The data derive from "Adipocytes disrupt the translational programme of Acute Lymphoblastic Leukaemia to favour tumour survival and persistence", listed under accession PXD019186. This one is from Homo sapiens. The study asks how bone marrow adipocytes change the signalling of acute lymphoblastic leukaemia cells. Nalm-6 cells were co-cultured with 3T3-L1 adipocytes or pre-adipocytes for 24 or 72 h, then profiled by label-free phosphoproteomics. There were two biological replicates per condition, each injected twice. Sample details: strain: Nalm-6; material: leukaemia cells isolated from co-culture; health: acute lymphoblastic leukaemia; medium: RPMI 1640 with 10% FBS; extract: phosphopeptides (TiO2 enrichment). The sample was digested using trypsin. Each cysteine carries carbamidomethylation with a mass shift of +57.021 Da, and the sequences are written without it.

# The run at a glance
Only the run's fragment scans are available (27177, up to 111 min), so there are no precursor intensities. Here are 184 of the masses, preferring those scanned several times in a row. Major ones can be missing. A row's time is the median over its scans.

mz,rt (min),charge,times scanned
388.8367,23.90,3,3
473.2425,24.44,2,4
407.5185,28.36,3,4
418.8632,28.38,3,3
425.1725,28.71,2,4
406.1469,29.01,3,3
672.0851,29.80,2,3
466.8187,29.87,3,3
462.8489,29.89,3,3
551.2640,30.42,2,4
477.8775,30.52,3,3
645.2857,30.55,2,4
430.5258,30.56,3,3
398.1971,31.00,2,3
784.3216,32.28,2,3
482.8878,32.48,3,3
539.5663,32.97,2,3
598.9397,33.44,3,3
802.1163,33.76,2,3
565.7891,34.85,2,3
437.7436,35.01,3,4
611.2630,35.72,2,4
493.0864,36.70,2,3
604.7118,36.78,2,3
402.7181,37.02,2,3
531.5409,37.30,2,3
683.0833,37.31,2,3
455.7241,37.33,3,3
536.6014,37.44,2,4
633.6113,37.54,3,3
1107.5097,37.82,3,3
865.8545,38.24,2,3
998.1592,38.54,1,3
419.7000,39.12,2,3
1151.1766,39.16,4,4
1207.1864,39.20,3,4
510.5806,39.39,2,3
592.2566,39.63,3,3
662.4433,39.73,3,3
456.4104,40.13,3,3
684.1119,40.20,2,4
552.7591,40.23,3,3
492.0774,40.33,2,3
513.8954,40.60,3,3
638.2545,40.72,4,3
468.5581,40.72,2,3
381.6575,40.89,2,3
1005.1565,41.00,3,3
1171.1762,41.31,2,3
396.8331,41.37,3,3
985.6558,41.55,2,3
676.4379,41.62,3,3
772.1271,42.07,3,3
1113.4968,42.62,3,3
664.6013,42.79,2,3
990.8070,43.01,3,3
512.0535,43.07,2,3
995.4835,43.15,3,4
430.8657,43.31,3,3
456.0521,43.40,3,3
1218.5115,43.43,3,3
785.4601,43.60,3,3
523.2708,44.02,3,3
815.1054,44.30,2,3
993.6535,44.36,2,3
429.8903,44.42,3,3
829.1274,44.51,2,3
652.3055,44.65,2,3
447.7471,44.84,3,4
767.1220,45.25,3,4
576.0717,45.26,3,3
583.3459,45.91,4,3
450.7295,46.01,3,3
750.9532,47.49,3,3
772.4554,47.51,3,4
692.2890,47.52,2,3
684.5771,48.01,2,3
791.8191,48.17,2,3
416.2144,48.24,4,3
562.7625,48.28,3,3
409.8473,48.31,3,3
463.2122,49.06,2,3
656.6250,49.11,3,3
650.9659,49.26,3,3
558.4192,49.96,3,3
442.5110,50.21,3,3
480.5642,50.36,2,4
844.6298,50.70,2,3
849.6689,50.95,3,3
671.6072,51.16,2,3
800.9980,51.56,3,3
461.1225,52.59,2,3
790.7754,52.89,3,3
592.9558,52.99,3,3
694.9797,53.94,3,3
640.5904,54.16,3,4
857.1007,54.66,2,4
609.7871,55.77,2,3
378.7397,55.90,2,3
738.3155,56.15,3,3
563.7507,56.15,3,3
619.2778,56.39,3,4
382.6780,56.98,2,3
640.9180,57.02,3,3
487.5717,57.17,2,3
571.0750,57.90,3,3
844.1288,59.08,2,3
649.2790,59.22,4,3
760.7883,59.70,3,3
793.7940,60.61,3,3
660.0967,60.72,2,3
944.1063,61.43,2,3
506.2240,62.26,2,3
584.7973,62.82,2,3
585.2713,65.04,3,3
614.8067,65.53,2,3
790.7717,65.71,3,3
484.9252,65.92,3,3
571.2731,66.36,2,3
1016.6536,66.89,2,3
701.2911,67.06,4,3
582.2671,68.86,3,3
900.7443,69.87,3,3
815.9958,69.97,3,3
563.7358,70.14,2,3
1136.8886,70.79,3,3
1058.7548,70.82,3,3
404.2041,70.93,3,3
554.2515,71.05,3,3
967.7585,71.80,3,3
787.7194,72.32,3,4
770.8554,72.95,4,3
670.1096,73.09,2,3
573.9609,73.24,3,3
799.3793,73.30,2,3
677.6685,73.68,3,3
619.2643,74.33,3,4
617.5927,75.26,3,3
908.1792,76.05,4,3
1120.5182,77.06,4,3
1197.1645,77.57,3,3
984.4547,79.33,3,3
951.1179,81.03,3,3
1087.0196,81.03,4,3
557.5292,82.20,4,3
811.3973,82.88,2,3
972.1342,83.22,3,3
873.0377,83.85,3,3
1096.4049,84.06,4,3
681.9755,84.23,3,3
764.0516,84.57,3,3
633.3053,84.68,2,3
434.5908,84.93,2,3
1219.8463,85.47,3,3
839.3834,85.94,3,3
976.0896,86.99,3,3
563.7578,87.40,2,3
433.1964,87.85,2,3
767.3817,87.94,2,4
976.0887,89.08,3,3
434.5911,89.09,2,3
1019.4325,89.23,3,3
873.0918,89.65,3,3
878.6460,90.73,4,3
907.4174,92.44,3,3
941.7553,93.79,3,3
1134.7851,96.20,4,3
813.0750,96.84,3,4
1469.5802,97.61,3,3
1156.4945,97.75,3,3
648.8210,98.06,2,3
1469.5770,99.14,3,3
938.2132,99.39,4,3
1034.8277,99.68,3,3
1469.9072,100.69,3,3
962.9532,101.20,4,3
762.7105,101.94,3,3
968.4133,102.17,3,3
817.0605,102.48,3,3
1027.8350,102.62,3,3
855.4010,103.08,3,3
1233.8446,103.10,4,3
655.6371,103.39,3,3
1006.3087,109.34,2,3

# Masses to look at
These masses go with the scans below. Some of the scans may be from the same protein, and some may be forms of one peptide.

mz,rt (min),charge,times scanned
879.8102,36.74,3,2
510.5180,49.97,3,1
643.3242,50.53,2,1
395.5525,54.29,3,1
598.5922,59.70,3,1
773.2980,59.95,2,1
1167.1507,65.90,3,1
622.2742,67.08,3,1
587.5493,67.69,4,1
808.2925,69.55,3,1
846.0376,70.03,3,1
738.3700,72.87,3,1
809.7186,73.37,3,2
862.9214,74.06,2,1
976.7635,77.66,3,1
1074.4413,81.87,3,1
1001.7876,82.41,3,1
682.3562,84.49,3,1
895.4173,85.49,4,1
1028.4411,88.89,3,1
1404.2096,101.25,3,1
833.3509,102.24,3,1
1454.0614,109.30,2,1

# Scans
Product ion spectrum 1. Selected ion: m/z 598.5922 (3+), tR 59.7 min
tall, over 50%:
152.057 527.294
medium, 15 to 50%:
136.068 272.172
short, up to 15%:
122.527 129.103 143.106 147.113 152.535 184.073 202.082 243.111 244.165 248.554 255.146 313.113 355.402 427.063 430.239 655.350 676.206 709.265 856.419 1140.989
Ion assignments: 272.172 = y2 +PR | 430.239 = y4 +GT | 527.294 = y5 +P | 655.350 = y6 +Q | 856.419 = y8 +SN | 202.082 = b2 +NS | 255.146 = y2-17 | 184.073 = b2-18
Peptide: NSPNNMS(ph)LSNQPGTPR [55%] or NS(ph)PNNMSLSNQPGTPR [20%] or NSPNNMSLS(ph)NQPGTPR [10%]

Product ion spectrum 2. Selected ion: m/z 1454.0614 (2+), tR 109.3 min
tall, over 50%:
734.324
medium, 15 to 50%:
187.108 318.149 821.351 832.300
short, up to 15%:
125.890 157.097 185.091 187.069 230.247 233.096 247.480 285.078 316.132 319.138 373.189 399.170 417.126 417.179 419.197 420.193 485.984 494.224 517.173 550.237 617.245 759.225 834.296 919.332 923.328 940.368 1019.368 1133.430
Ion assignments: 517.173 = y4 | 832.300 = y7 +PSM | 919.332 = y8 +S | 417.126 = b4 | 923.328 = b9 | 187.108 = y2-98 | 318.149 = y3-98 | 419.197 = y4-98 | 550.237 = y5-98 | 734.324 = y7-98 | 821.351 = y8-98 | 759.225 = b8-17 | 1133.430 = b11-17 | 157.097 = int(SP-28) | 185.091 = int(SP) | 233.096 = int(MT) | 316.132 = int(PSM) | 319.138 = int(GNF) | 373.189 = int(PFQ) | 417.179 = int(PSMT)
Peptide: DDGEMGGNFLNPFQSESYSPSMTMS(ph)V [85%]

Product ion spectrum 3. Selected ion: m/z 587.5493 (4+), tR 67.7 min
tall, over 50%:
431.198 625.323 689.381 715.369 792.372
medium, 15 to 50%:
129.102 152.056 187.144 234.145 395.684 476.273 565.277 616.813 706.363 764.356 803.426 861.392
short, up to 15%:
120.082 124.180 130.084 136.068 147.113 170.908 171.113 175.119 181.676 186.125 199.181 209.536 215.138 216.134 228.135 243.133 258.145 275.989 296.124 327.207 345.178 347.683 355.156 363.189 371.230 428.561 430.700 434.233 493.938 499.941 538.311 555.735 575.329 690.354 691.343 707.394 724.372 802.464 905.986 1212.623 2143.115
Ion assignments: 147.113 = y1 +K | 234.145 = y2 +S | 363.189 = y3 +E | 476.273 = y4 +L | 689.381 = y6 +NV | 802.464 = y7 +I | 538.311 = b5 | 129.102 = y1-18 | 130.084 = y1-17 | 216.134 = y2-18 | 345.178 = y3-18 | 625.323 = b12-98^2 | 724.372 = b14-98^2 | 764.356 = b14-18^2
Peptide: GRLPNNSSRPST(ph)PTINVLESK [35%] or GRLPNNSS(ph)RPSTPTINVLESK [25%] or GRLPNNS(ph)SRPSTPTINVLESK [20%] or GRLPNNSSRPS(ph)TPTINVLESK [20%]

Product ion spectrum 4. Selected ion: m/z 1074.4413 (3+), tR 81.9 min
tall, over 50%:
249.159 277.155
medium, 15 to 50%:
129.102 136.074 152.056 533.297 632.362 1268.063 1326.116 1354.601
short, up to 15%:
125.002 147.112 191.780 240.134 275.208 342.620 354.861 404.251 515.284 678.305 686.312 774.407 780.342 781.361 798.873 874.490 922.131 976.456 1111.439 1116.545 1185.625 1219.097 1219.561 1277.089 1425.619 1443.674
Ion assignments: 147.112 = y1 +K | 275.208 = y2 +K | 404.251 = y3 +E | 533.297 = y4 +E | 632.362 = y5 +V | 874.490 = y7 +EL | 277.155 = b2 +YL | 129.102 = y1-18 | 515.284 = y4-18 | 1443.674 = b14-98 | 249.159 = a2 | 136.074 = imm(Y)
Peptide: YLVDGTKPNAGS(ph)EEIS(ph)S(ph)EDDELVEEKK [35%] or YLVDGT(ph)KPNAGSEEIS(ph)S(ph)EDDELVEEKK [30%] or YLVDGT(ph)KPNAGS(ph)EEIS(ph)SEDDELVEEKK [10%] or YLVDGT(ph)KPNAGS(ph)EEISS(ph)EDDELVEEKK [10%]

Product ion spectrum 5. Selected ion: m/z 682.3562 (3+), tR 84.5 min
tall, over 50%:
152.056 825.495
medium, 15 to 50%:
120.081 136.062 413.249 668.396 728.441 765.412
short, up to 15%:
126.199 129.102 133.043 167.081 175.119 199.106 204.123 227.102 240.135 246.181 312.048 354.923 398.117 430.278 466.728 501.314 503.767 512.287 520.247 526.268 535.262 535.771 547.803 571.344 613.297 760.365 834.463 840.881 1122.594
Ion assignments: 175.119 = y1 +R | 430.278 = y4 +VVG | 501.314 = y5 +A | 728.441 = y8 +GGL | 825.495 = y9 +P | 413.249 = y9^2 | 1122.594 = b11-98
Peptide: DS(ph)DKRPSLGLAPGGLAVVGR [45%] or DSDKRPS(ph)LGLAPGGLAVVGR [45%]

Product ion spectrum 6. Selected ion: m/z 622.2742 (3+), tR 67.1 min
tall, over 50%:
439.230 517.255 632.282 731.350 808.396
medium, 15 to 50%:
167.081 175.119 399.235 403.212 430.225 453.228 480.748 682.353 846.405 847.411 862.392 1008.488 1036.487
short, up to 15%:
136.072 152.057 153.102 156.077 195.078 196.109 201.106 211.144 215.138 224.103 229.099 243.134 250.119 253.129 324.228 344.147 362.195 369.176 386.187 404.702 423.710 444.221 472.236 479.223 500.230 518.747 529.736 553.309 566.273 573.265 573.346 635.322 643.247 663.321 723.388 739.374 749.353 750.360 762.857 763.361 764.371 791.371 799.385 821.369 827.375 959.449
Ion assignments: 175.119 = y1 +R | 403.212 = y3 +PM | 517.255 = y4 +N | 632.282 = y5 +D | 731.350 = y6 +V | 862.392 = y7 +M | 959.449 = y8 +P | 243.134 = b2 +IE | 399.235 = b3 +R | 553.309 = b5 +PG | 682.353 = b6 +E | 739.374 = b7 +G | 386.187 = y3-17 | 500.230 = y4-17 | 762.857 = y14-98^2 | 827.375 = y15-98^2 | 808.396 = b8-98 | 404.702 = b8-98^2 | 453.228 = b9-98^2 | 1036.487 = b10-98 | 518.747 = b10-98^2 | 215.138 = a2 | 201.106 = int(PM-28) | 229.099 = int(PM)
Peptide: IERPGEGS(ph)PMVDNPMR [99%]

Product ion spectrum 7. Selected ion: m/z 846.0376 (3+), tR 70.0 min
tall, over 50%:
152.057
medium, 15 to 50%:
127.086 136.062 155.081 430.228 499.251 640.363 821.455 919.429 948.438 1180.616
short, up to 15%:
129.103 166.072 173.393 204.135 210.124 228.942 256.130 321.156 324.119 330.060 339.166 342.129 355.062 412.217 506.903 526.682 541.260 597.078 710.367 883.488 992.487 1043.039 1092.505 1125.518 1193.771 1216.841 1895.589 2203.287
Ion assignments: 204.135 = y2 +GK | 430.228 = y4 +PE | 919.429 = y8 | 155.081 = b2 +GP | 256.130 = b3 +T | 129.103 = y1-18 | 412.217 = y4-18 | 499.251 = y5-98 | 821.455 = y8-98 | 1125.518 = y10-98 | 339.166 = b4-18 | 127.086 = a2
Peptide: GPTTGEGALDLSDVHS(ph)PPKS(ph)PEGK [85%] or GPTTGEGALDLS(ph)DVHSPPKS(ph)PEGK [5%]

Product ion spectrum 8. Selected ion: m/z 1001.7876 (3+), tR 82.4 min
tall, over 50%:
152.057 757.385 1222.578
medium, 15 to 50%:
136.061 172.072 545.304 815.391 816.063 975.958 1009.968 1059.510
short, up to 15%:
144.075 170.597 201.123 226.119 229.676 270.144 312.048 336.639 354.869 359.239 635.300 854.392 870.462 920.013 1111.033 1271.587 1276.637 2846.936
Ion assignments: 359.239 = y3 +LAR | 545.304 = y5 +AD | 757.385 = y7 +PD | 870.462 = y8 +L | 1276.637 = y11 +YDK | 1271.587 = y24^2 | 201.123 = b2 +LS | 1009.968 = y19-98^2 | 1059.510 = y20-98^2 | 1222.578 = y24-98^2 | 270.144 = b3-18 | 226.119 = int(PGA)
Peptide: LSSSSPGATVS(ph)PSSSDAEYDKLPDADLAR [55%] or LSSSSPGATVSPSSS(ph)DAEYDKLPDADLAR [10%] or LSSSSPGATVSPS(ph)SSDAEYDKLPDADLAR [10%] or LSSSSPGATVSPSS(ph)SDAEYDKLPDADLAR [10%]

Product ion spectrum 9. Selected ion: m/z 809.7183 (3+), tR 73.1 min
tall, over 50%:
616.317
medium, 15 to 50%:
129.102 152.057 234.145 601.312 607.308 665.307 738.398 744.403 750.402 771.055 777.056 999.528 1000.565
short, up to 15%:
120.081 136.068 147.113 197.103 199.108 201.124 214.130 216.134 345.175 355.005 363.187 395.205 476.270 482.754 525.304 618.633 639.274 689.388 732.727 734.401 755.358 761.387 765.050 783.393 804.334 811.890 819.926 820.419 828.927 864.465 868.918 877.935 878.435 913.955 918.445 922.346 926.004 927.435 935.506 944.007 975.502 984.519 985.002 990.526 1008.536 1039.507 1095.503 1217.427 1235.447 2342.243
Ion assignments: 147.113 = y1 +K | 234.145 = y2 +S | 363.187 = y3 +E | 476.270 = y4 +L | 689.388 = y6 +NV | 1000.565 = y9 +PTI | 761.387 = y13^2 | 214.130 = b2 +GR | 129.102 = y1-18 | 216.134 = y2-18 | 345.175 = y3-18 | 197.103 = b2-17 | 482.754 = b9-98^2 | 665.307 = b12-98^2 | 804.334 = b14-18^2 | 777.056 = precursor-98^3 | 525.304 = int(PTINV)
Peptide: GRLPNNSS(ph)RPST(ph)PTINVLESK [45%] or GRLPNNS(ph)SRPST(ph)PTINVLESK [25%] or GRLPNNSS(ph)RPS(ph)TPTINVLESK [15%] or GRLPNNS(ph)SRPS(ph)TPTINVLESK [10%]

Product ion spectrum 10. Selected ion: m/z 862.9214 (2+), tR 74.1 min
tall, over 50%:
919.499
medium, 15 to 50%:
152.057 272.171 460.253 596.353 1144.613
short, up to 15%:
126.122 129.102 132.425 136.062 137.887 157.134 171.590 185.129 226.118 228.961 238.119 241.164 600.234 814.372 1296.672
Ion assignments: 272.171 = y2 +PR | 596.353 = y6 | 919.499 = y9 +PPE | 460.253 = y9^2 | 1144.613 = y11 +PQ | 185.129 = b2 +AL | 157.134 = a2 | 226.118 = int(PQ)
Peptide: ALQTS(ph)PQPPEGPGLPR [75%] or ALQT(ph)SPQPPEGPGLPR [15%]

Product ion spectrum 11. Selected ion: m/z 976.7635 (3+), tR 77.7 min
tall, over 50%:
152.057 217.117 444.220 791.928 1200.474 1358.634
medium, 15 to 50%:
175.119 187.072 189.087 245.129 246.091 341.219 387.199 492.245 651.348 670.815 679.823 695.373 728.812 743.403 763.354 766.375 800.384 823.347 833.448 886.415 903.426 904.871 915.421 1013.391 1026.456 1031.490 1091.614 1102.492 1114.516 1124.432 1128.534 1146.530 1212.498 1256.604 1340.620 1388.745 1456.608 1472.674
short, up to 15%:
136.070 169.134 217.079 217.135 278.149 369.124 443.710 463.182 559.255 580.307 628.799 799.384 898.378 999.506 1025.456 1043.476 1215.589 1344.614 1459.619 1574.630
Ion assignments: 175.119 = y1 +R | 387.199 = y3 +PD | 444.220 = y4 +G | 898.378 = y8 | 1013.391 = y9 +D | 1212.498 = y11 +AQ | 1456.608 = y13 +PF | 728.812 = y13^2 | 217.079 = b2 +SE | 799.384 = b7 | 886.415 = b8 +S | 443.710 = b8^2 | 1102.492 = b10 +SE | 1215.589 = b11 +L | 1344.614 = b12 +E | 1472.674 = b13 +Q | 800.384 = y8-98 | 915.421 = y9-98 | 1043.476 = y10-98 | 1124.432 = y10-17 | 1114.516 = y11-98 | 1358.634 = y13-98 | 679.823 = y13-98^2 | 189.087 = a2 | 217.135 = int(PF-28) | 245.129 = int(PF) | 559.255 = int(PFAQD)
Peptide: SEPVKEESSELEQPFAQDTS(ph)SVGPDR [45%] or SEPVKEESSELEQPFAQDTSS(ph)VGPDR [40%] or SEPVKEESSELEQPFAQDT(ph)SSVGPDR [10%]

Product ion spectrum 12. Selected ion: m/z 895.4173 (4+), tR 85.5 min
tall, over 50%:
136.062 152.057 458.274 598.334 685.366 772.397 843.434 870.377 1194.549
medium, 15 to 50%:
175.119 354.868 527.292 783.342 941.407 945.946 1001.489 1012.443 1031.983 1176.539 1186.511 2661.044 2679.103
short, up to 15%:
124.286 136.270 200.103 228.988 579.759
Ion assignments: 175.119 = y1 +R | 458.274 = y4 +PVS | 783.342 = y7 +SAS(ph) | 870.377 = y8 +S | 941.407 = y9 +A | 1012.443 = y10 +A | 1186.511 = y12 +SS | 1031.983 = y21^2 | 1194.549 = b11 | 527.292 = y5-98 | 598.334 = y6-98 | 685.366 = y7-98 | 772.397 = y8-98 | 843.434 = y9-98 | 1001.489 = y11-98 | 1176.539 = b11-18 | 945.946 = b19-18^2 | 200.103 = int(QA)
Peptide: INKTS(ph)PVTASDPAGPSYAAATLQASSAASSAS(ph)PVSR [70%] or INKT(ph)SPVTASDPAGPSYAAATLQASSAASSAS(ph)PVSR [10%] or INKTSPVT(ph)ASDPAGPSYAAATLQASSAASSAS(ph)PVSR [10%]

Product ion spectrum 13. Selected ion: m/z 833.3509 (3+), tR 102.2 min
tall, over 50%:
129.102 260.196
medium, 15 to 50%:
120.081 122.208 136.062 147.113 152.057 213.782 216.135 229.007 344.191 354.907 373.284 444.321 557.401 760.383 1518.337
Ion assignments: 147.113 = y1 +K | 260.196 = y2 +L | 373.284 = y3 +I | 444.321 = y4 +A | 557.401 = y5 +L | 216.135 = b2 +SK | 344.191 = b3 +Q | 760.383 = b7 | 129.102 = y1-18
Peptide: SKQSETVDQNS(ph)DS(ph)DEMLAILK [70%] or SKQS(ph)ETVDQNSDS(ph)DEMLAILK [5%]

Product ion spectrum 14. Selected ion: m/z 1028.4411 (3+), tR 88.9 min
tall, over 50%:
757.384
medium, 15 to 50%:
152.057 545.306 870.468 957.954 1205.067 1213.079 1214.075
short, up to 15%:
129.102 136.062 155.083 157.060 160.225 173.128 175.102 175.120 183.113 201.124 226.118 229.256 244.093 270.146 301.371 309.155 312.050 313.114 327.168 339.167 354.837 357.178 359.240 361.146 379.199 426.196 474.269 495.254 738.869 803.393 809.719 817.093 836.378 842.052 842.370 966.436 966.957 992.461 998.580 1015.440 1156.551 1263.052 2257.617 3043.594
Ion assignments: 175.120 = y1 +R | 359.240 = y3 +LA | 474.269 = y4 +D | 545.306 = y5 +A | 757.384 = y7 +PD | 379.199 = y7^2 | 870.468 = y8 +L | 998.580 = y9 +K | 738.869 = y13^2 | 1015.440 = y18^2 | 1263.052 = y23^2 | 201.124 = b2 +LS | 966.436 = y18-98^2 | 183.113 = b2-18 | 270.146 = b3-18 | 357.178 = b4-18 | 173.128 = a2 | 155.083 = int(PG) | 226.118 = int(PGA) | 327.168 = int(PGAT)
Peptide: LSSSSPGATVS(ph)PSS(ph)SDAEYDKLPDADLAR [15%] or LSSSSPGATVS(ph)PS(ph)SSDAEYDKLPDADLAR [15%] or LSSSSPGATVS(ph)PSSS(ph)DAEYDKLPDADLAR [15%]

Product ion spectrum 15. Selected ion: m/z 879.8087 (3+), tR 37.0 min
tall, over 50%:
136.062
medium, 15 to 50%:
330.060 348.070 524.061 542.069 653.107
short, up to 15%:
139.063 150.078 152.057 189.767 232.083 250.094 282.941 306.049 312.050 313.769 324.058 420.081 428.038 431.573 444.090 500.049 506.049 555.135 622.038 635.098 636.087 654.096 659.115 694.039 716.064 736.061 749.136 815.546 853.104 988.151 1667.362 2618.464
Ion assignments: none
Peptide: unassigned

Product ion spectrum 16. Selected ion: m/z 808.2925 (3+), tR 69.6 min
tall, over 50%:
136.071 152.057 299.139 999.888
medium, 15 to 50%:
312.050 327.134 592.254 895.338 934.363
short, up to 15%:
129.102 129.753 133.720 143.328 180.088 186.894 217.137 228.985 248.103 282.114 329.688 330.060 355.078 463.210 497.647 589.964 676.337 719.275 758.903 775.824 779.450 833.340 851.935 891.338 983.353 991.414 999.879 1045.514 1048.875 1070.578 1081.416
Ion assignments: 463.210 = y3 +QCR | 592.254 = y4 +E | 895.338 = y7 +GMD | 983.353 = y16^2 | 1048.875 = y17^2 +M | 327.134 = b2 +YY | 719.275 = y12-98^2 | 775.824 = y13-98^2 | 833.340 = y14-98^2 | 934.363 = y16-98^2 | 999.879 = y17-98^2 | 1081.416 = y18-98^2 | 299.139 = a2
Peptide: YYMSDDISRDS(ph)DGMDEQCR [60%] or YYMSDDIS(ph)RDSDGMDEQCR [40%]

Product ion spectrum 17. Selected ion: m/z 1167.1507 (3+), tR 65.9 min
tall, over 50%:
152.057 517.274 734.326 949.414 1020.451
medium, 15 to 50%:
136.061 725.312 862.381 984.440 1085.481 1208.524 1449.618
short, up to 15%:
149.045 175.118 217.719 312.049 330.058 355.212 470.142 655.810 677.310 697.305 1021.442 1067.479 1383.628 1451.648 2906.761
Ion assignments: 175.118 = y1 +R | 517.274 = y5 | 677.310 = y6 +C | 734.326 = y7 +G | 862.381 = y8 +Q | 949.414 = y9 +S | 1020.451 = y10 +A | 1208.524 = y12 +GM | 1449.618 = y15 +GPS | 725.312 = y15^2 | 984.440 = b10 | 1085.481 = b11 +T | 1067.479 = b11-18 | 1451.648 = b15-98
Peptide: LQGTSSHSADTPEAS(ph)LDSGEGPSGMASQGCPSASR [50%] or LQGTSSHSADTPEASLDS(ph)GEGPSGMASQGCPSASR [35%]

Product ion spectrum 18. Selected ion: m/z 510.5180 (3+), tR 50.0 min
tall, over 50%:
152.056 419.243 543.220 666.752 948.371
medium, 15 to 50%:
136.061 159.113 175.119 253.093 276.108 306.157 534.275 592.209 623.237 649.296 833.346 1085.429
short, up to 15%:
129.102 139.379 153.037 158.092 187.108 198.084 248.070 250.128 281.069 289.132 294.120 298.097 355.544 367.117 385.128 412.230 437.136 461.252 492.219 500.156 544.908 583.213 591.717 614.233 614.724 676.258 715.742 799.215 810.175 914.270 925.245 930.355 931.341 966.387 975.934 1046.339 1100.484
Ion assignments: 175.119 = y1 +R | 306.157 = y2 +M | 419.243 = y3 +I | 534.275 = y4 +D | 649.296 = y5 +D | 931.341 = y7 +S(ph)D | 1046.339 = y8 +D | 592.209 = y9^2 +H | 715.742 = y11^2 +SC | 187.108 = b2 +VS | 158.092 = y1-17 | 289.132 = y2-17 | 833.346 = y7-98 | 948.371 = y8-98 | 1085.429 = y9-98 | 543.220 = y9-98^2 | 583.213 = y9-18^2 | 623.237 = y10-98^2 | 666.752 = y11-98^2 | 159.113 = a2 | 248.070 = int(SC) | 253.093 = int(HD) | 298.097 = int(CH) | 367.117 = int(SCH-18) | 385.128 = int(SCH) | 500.156 = int(SCHD)
Peptide: VSCHDS(ph)DDDIMR [99%]

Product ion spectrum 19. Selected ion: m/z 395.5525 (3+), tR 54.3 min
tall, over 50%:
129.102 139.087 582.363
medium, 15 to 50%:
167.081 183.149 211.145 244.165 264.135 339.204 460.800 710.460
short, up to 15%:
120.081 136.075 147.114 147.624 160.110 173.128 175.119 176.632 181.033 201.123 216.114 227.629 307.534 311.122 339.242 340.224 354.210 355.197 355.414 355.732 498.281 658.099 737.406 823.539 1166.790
Ion assignments: 147.114 = y1 +K | 244.165 = y2 +P | 582.363 = y5 +PIQ | 710.460 = y6 +K | 355.732 = y6^2 | 823.539 = y7 +L | 460.800 = y8^2 +P | 307.534 = y8^3 | 129.102 = y1-18 | 354.210 = y3-18 | 355.197 = y3-17 | 167.081 = b2-98 | 264.135 = b3-98 | 339.204 = int(PIQ)
Peptide: S(ph)PPLKPIQPK [99%]

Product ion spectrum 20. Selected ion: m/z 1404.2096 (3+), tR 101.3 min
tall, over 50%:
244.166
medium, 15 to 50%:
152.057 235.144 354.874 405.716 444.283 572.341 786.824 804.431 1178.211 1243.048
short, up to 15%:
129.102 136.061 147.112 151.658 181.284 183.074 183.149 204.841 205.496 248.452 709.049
Ion assignments: 147.112 = y1 +K | 244.166 = y2 +P | 444.283 = y4 +SL | 572.341 = y5 +Q | 804.431 = y7 +TM | 129.102 = y1-18 | 235.144 = a2
Peptide: YVES(ph)DDEKPLDDETVNEDAS(ph)NENS(ph)ENDITMQSLPK [10%] or Y(ph)VES(ph)DDEKPLDDETVNEDASNENS(ph)ENDITMQSLPK [5%] or YVES(ph)DDEKPLDDET(ph)VNEDASNENS(ph)ENDITMQSLPK [5%] or YVES(ph)DDEKPLDDET(ph)VNEDAS(ph)NENSENDITMQSLPK [5%]

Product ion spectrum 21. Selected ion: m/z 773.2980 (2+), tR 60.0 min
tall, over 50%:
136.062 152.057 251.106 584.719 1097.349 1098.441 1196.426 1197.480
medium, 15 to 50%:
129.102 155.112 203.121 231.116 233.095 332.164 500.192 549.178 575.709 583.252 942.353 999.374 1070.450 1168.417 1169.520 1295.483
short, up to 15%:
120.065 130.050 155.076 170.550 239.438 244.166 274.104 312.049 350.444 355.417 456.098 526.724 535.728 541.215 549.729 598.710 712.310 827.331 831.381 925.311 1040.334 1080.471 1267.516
Ion assignments: 120.065 = y1 +T | 251.106 = y2 +M | 925.311 = b8 | 1040.334 = b9 +D | 1097.349 = b10 +G | 549.178 = b10^2 | 1196.426 = b11 +V | 598.710 = b11^2 | 1295.483 = b12 +V | 233.095 = y2-18 | 332.164 = y3-18 | 583.252 = b6-98 | 712.310 = b7-98 | 827.331 = b8-98 | 942.353 = b9-98 | 999.374 = b10-98 | 500.192 = b10-98^2 | 1098.441 = b11-98 | 549.729 = b11-98^2 | 1168.417 = a11 | 203.121 = int(VM-28) | 231.116 = int(VM)
Peptide: AGDRNS(ph)EDDGVVMT [99%]

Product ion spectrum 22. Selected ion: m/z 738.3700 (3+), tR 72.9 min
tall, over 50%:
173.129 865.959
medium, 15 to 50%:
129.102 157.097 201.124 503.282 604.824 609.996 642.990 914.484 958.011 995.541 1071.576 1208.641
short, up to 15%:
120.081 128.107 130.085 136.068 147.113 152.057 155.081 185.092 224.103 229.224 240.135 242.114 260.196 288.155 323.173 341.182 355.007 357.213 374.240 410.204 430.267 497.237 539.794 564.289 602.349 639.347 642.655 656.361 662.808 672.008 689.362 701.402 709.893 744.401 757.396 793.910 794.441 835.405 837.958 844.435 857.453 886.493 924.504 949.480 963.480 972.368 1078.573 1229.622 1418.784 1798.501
Ion assignments: 147.113 = y1 +K | 260.196 = y2 +L | 374.240 = y3 +N | 503.282 = y4 +E | 602.349 = y5 +V | 886.493 = y8 +GQV | 1071.576 = y10 +GQ | 1208.641 = y11 +H | 604.824 = y11^2 | 1418.784 = y13 +PI | 709.893 = y13^2 | 963.480 = y18^2 | 642.655 = y18^3 | 201.124 = b2 +TV | 288.155 = b3 +S | 129.102 = y1-18 | 130.085 = y1-17 | 357.213 = y3-17 | 744.401 = y14-98^2 | 865.959 = y17-98^2 | 914.484 = y18-98^2 | 958.011 = y19-98^2 | 1229.622 = b13-98 | 757.396 = b16-98^2 | 173.129 = a2 | 155.081 = int(PG) | 157.097 = int(SP-28) | 185.092 = int(SP) | 224.103 = int(SPG-18) | 242.114 = int(SPG) | 341.182 = int(VSPG)
Peptide: TVSPGSVS(ph)PIHGQGQVVENLK [98%]

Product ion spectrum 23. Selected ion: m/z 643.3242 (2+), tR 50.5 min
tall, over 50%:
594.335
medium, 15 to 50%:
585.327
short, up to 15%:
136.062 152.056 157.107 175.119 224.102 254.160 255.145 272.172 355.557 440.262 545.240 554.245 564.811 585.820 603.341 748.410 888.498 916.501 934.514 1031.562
Ion assignments: 175.119 = y1 +R | 272.172 = y2 +P | 440.262 = y4 +PA | 254.160 = b2 +RP | 157.107 = y1-18 | 255.145 = y2-17 | 934.514 = y10-98 | 1031.562 = y11-98 | 748.410 = b8-98 | 916.501 = b10-98 | 594.335 = precursor-98^2
Peptide: RPGAPSLS(ph)PAPR [45%] or RPGAPS(ph)LSPAPR [45%]

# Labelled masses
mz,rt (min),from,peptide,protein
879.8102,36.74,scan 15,unknown,-
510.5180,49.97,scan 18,VSCHDS(ph)DDDIMR,NOL8
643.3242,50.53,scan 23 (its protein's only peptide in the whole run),RPGAPSLS(ph)PAPR (site uncertain),DCAF10 (rests on one peptide)
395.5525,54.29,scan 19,S(ph)PPLKPIQPK,ZNF608
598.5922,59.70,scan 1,NSPNNMS(ph)LSNQPGTPR (site uncertain),SSBP2
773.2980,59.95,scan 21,AGDRNS(ph)EDDGVVMT,AATF
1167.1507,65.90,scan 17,LQGTSSHSADTPEAS(ph)LDSGEGPSGMASQGCPSASR (site uncertain),DAXX
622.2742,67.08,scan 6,IERPGEGS(ph)PMVDNPMR,UHRF1
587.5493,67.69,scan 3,GRLPNNSSRPST(ph)PTINVLESK (site uncertain),EZH2
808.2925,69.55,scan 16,YYMSDDISRDS(ph)DGMDEQCR (site uncertain),ATRX
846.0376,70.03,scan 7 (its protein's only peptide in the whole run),GPTTGEGALDLSDVHS(ph)PPKS(ph)PEGK (site uncertain),CEP43 (rests on one peptide)
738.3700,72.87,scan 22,TVSPGSVS(ph)PIHGQGQVVENLK,ITSN2
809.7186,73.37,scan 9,GRLPNNSS(ph)RPST(ph)PTINVLESK (site uncertain),EZH2
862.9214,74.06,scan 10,ALQTS(ph)PQPPEGPGLPR (site uncertain),PPIP5K1
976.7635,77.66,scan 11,SEPVKEESSELEQPFAQDTS(ph)SVGPDR (site uncertain),SAFB (or a close relative)
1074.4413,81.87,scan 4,YLVDGTKPNAGS(ph)EEIS(ph)S(ph)EDDELVEEKK (site uncertain),AATF
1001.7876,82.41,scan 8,LSSSSPGATVS(ph)PSSSDAEYDKLPDADLAR (site uncertain),NCOA7
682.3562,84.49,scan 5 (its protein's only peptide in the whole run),DS(ph)DKRPSLGLAPGGLAVVGR (site uncertain),WIZ (rests on one peptide)
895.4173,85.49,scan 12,INKTS(ph)PVTASDPAGPSYAAATLQASSAASSAS(ph)PVSR (site uncertain),XRCC1
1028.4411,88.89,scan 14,LSSSSPGATVS(ph)PSS(ph)SDAEYDKLPDADLAR (only a guess),"NCOA7, if the peptide is right"
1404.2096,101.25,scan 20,YVES(ph)DDEKPLDDETVNEDAS(ph)NENS(ph)ENDITMQSLPK (only a guess),"ATRX, if the peptide is right"
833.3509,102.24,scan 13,SKQSETVDQNS(ph)DS(ph)DEMLAILK (uncertain),"ATRX, if the peptide is right"
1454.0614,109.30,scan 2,DDGEMGGNFLNPFQSESYSPSMTMS(ph)V,SSBP2

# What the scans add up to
- Scans 1 and 2: 2 peptides of Single-stranded DNA-binding protein 2 (SSBP2, P81877). These scans cover residues 320-361 of its 361 residues.
- Scans 4 and 21: 2 peptides of Protein AATF (AATF, Q9NY61). These scans cover residues 198-211 and 305-331 of its 560 residues.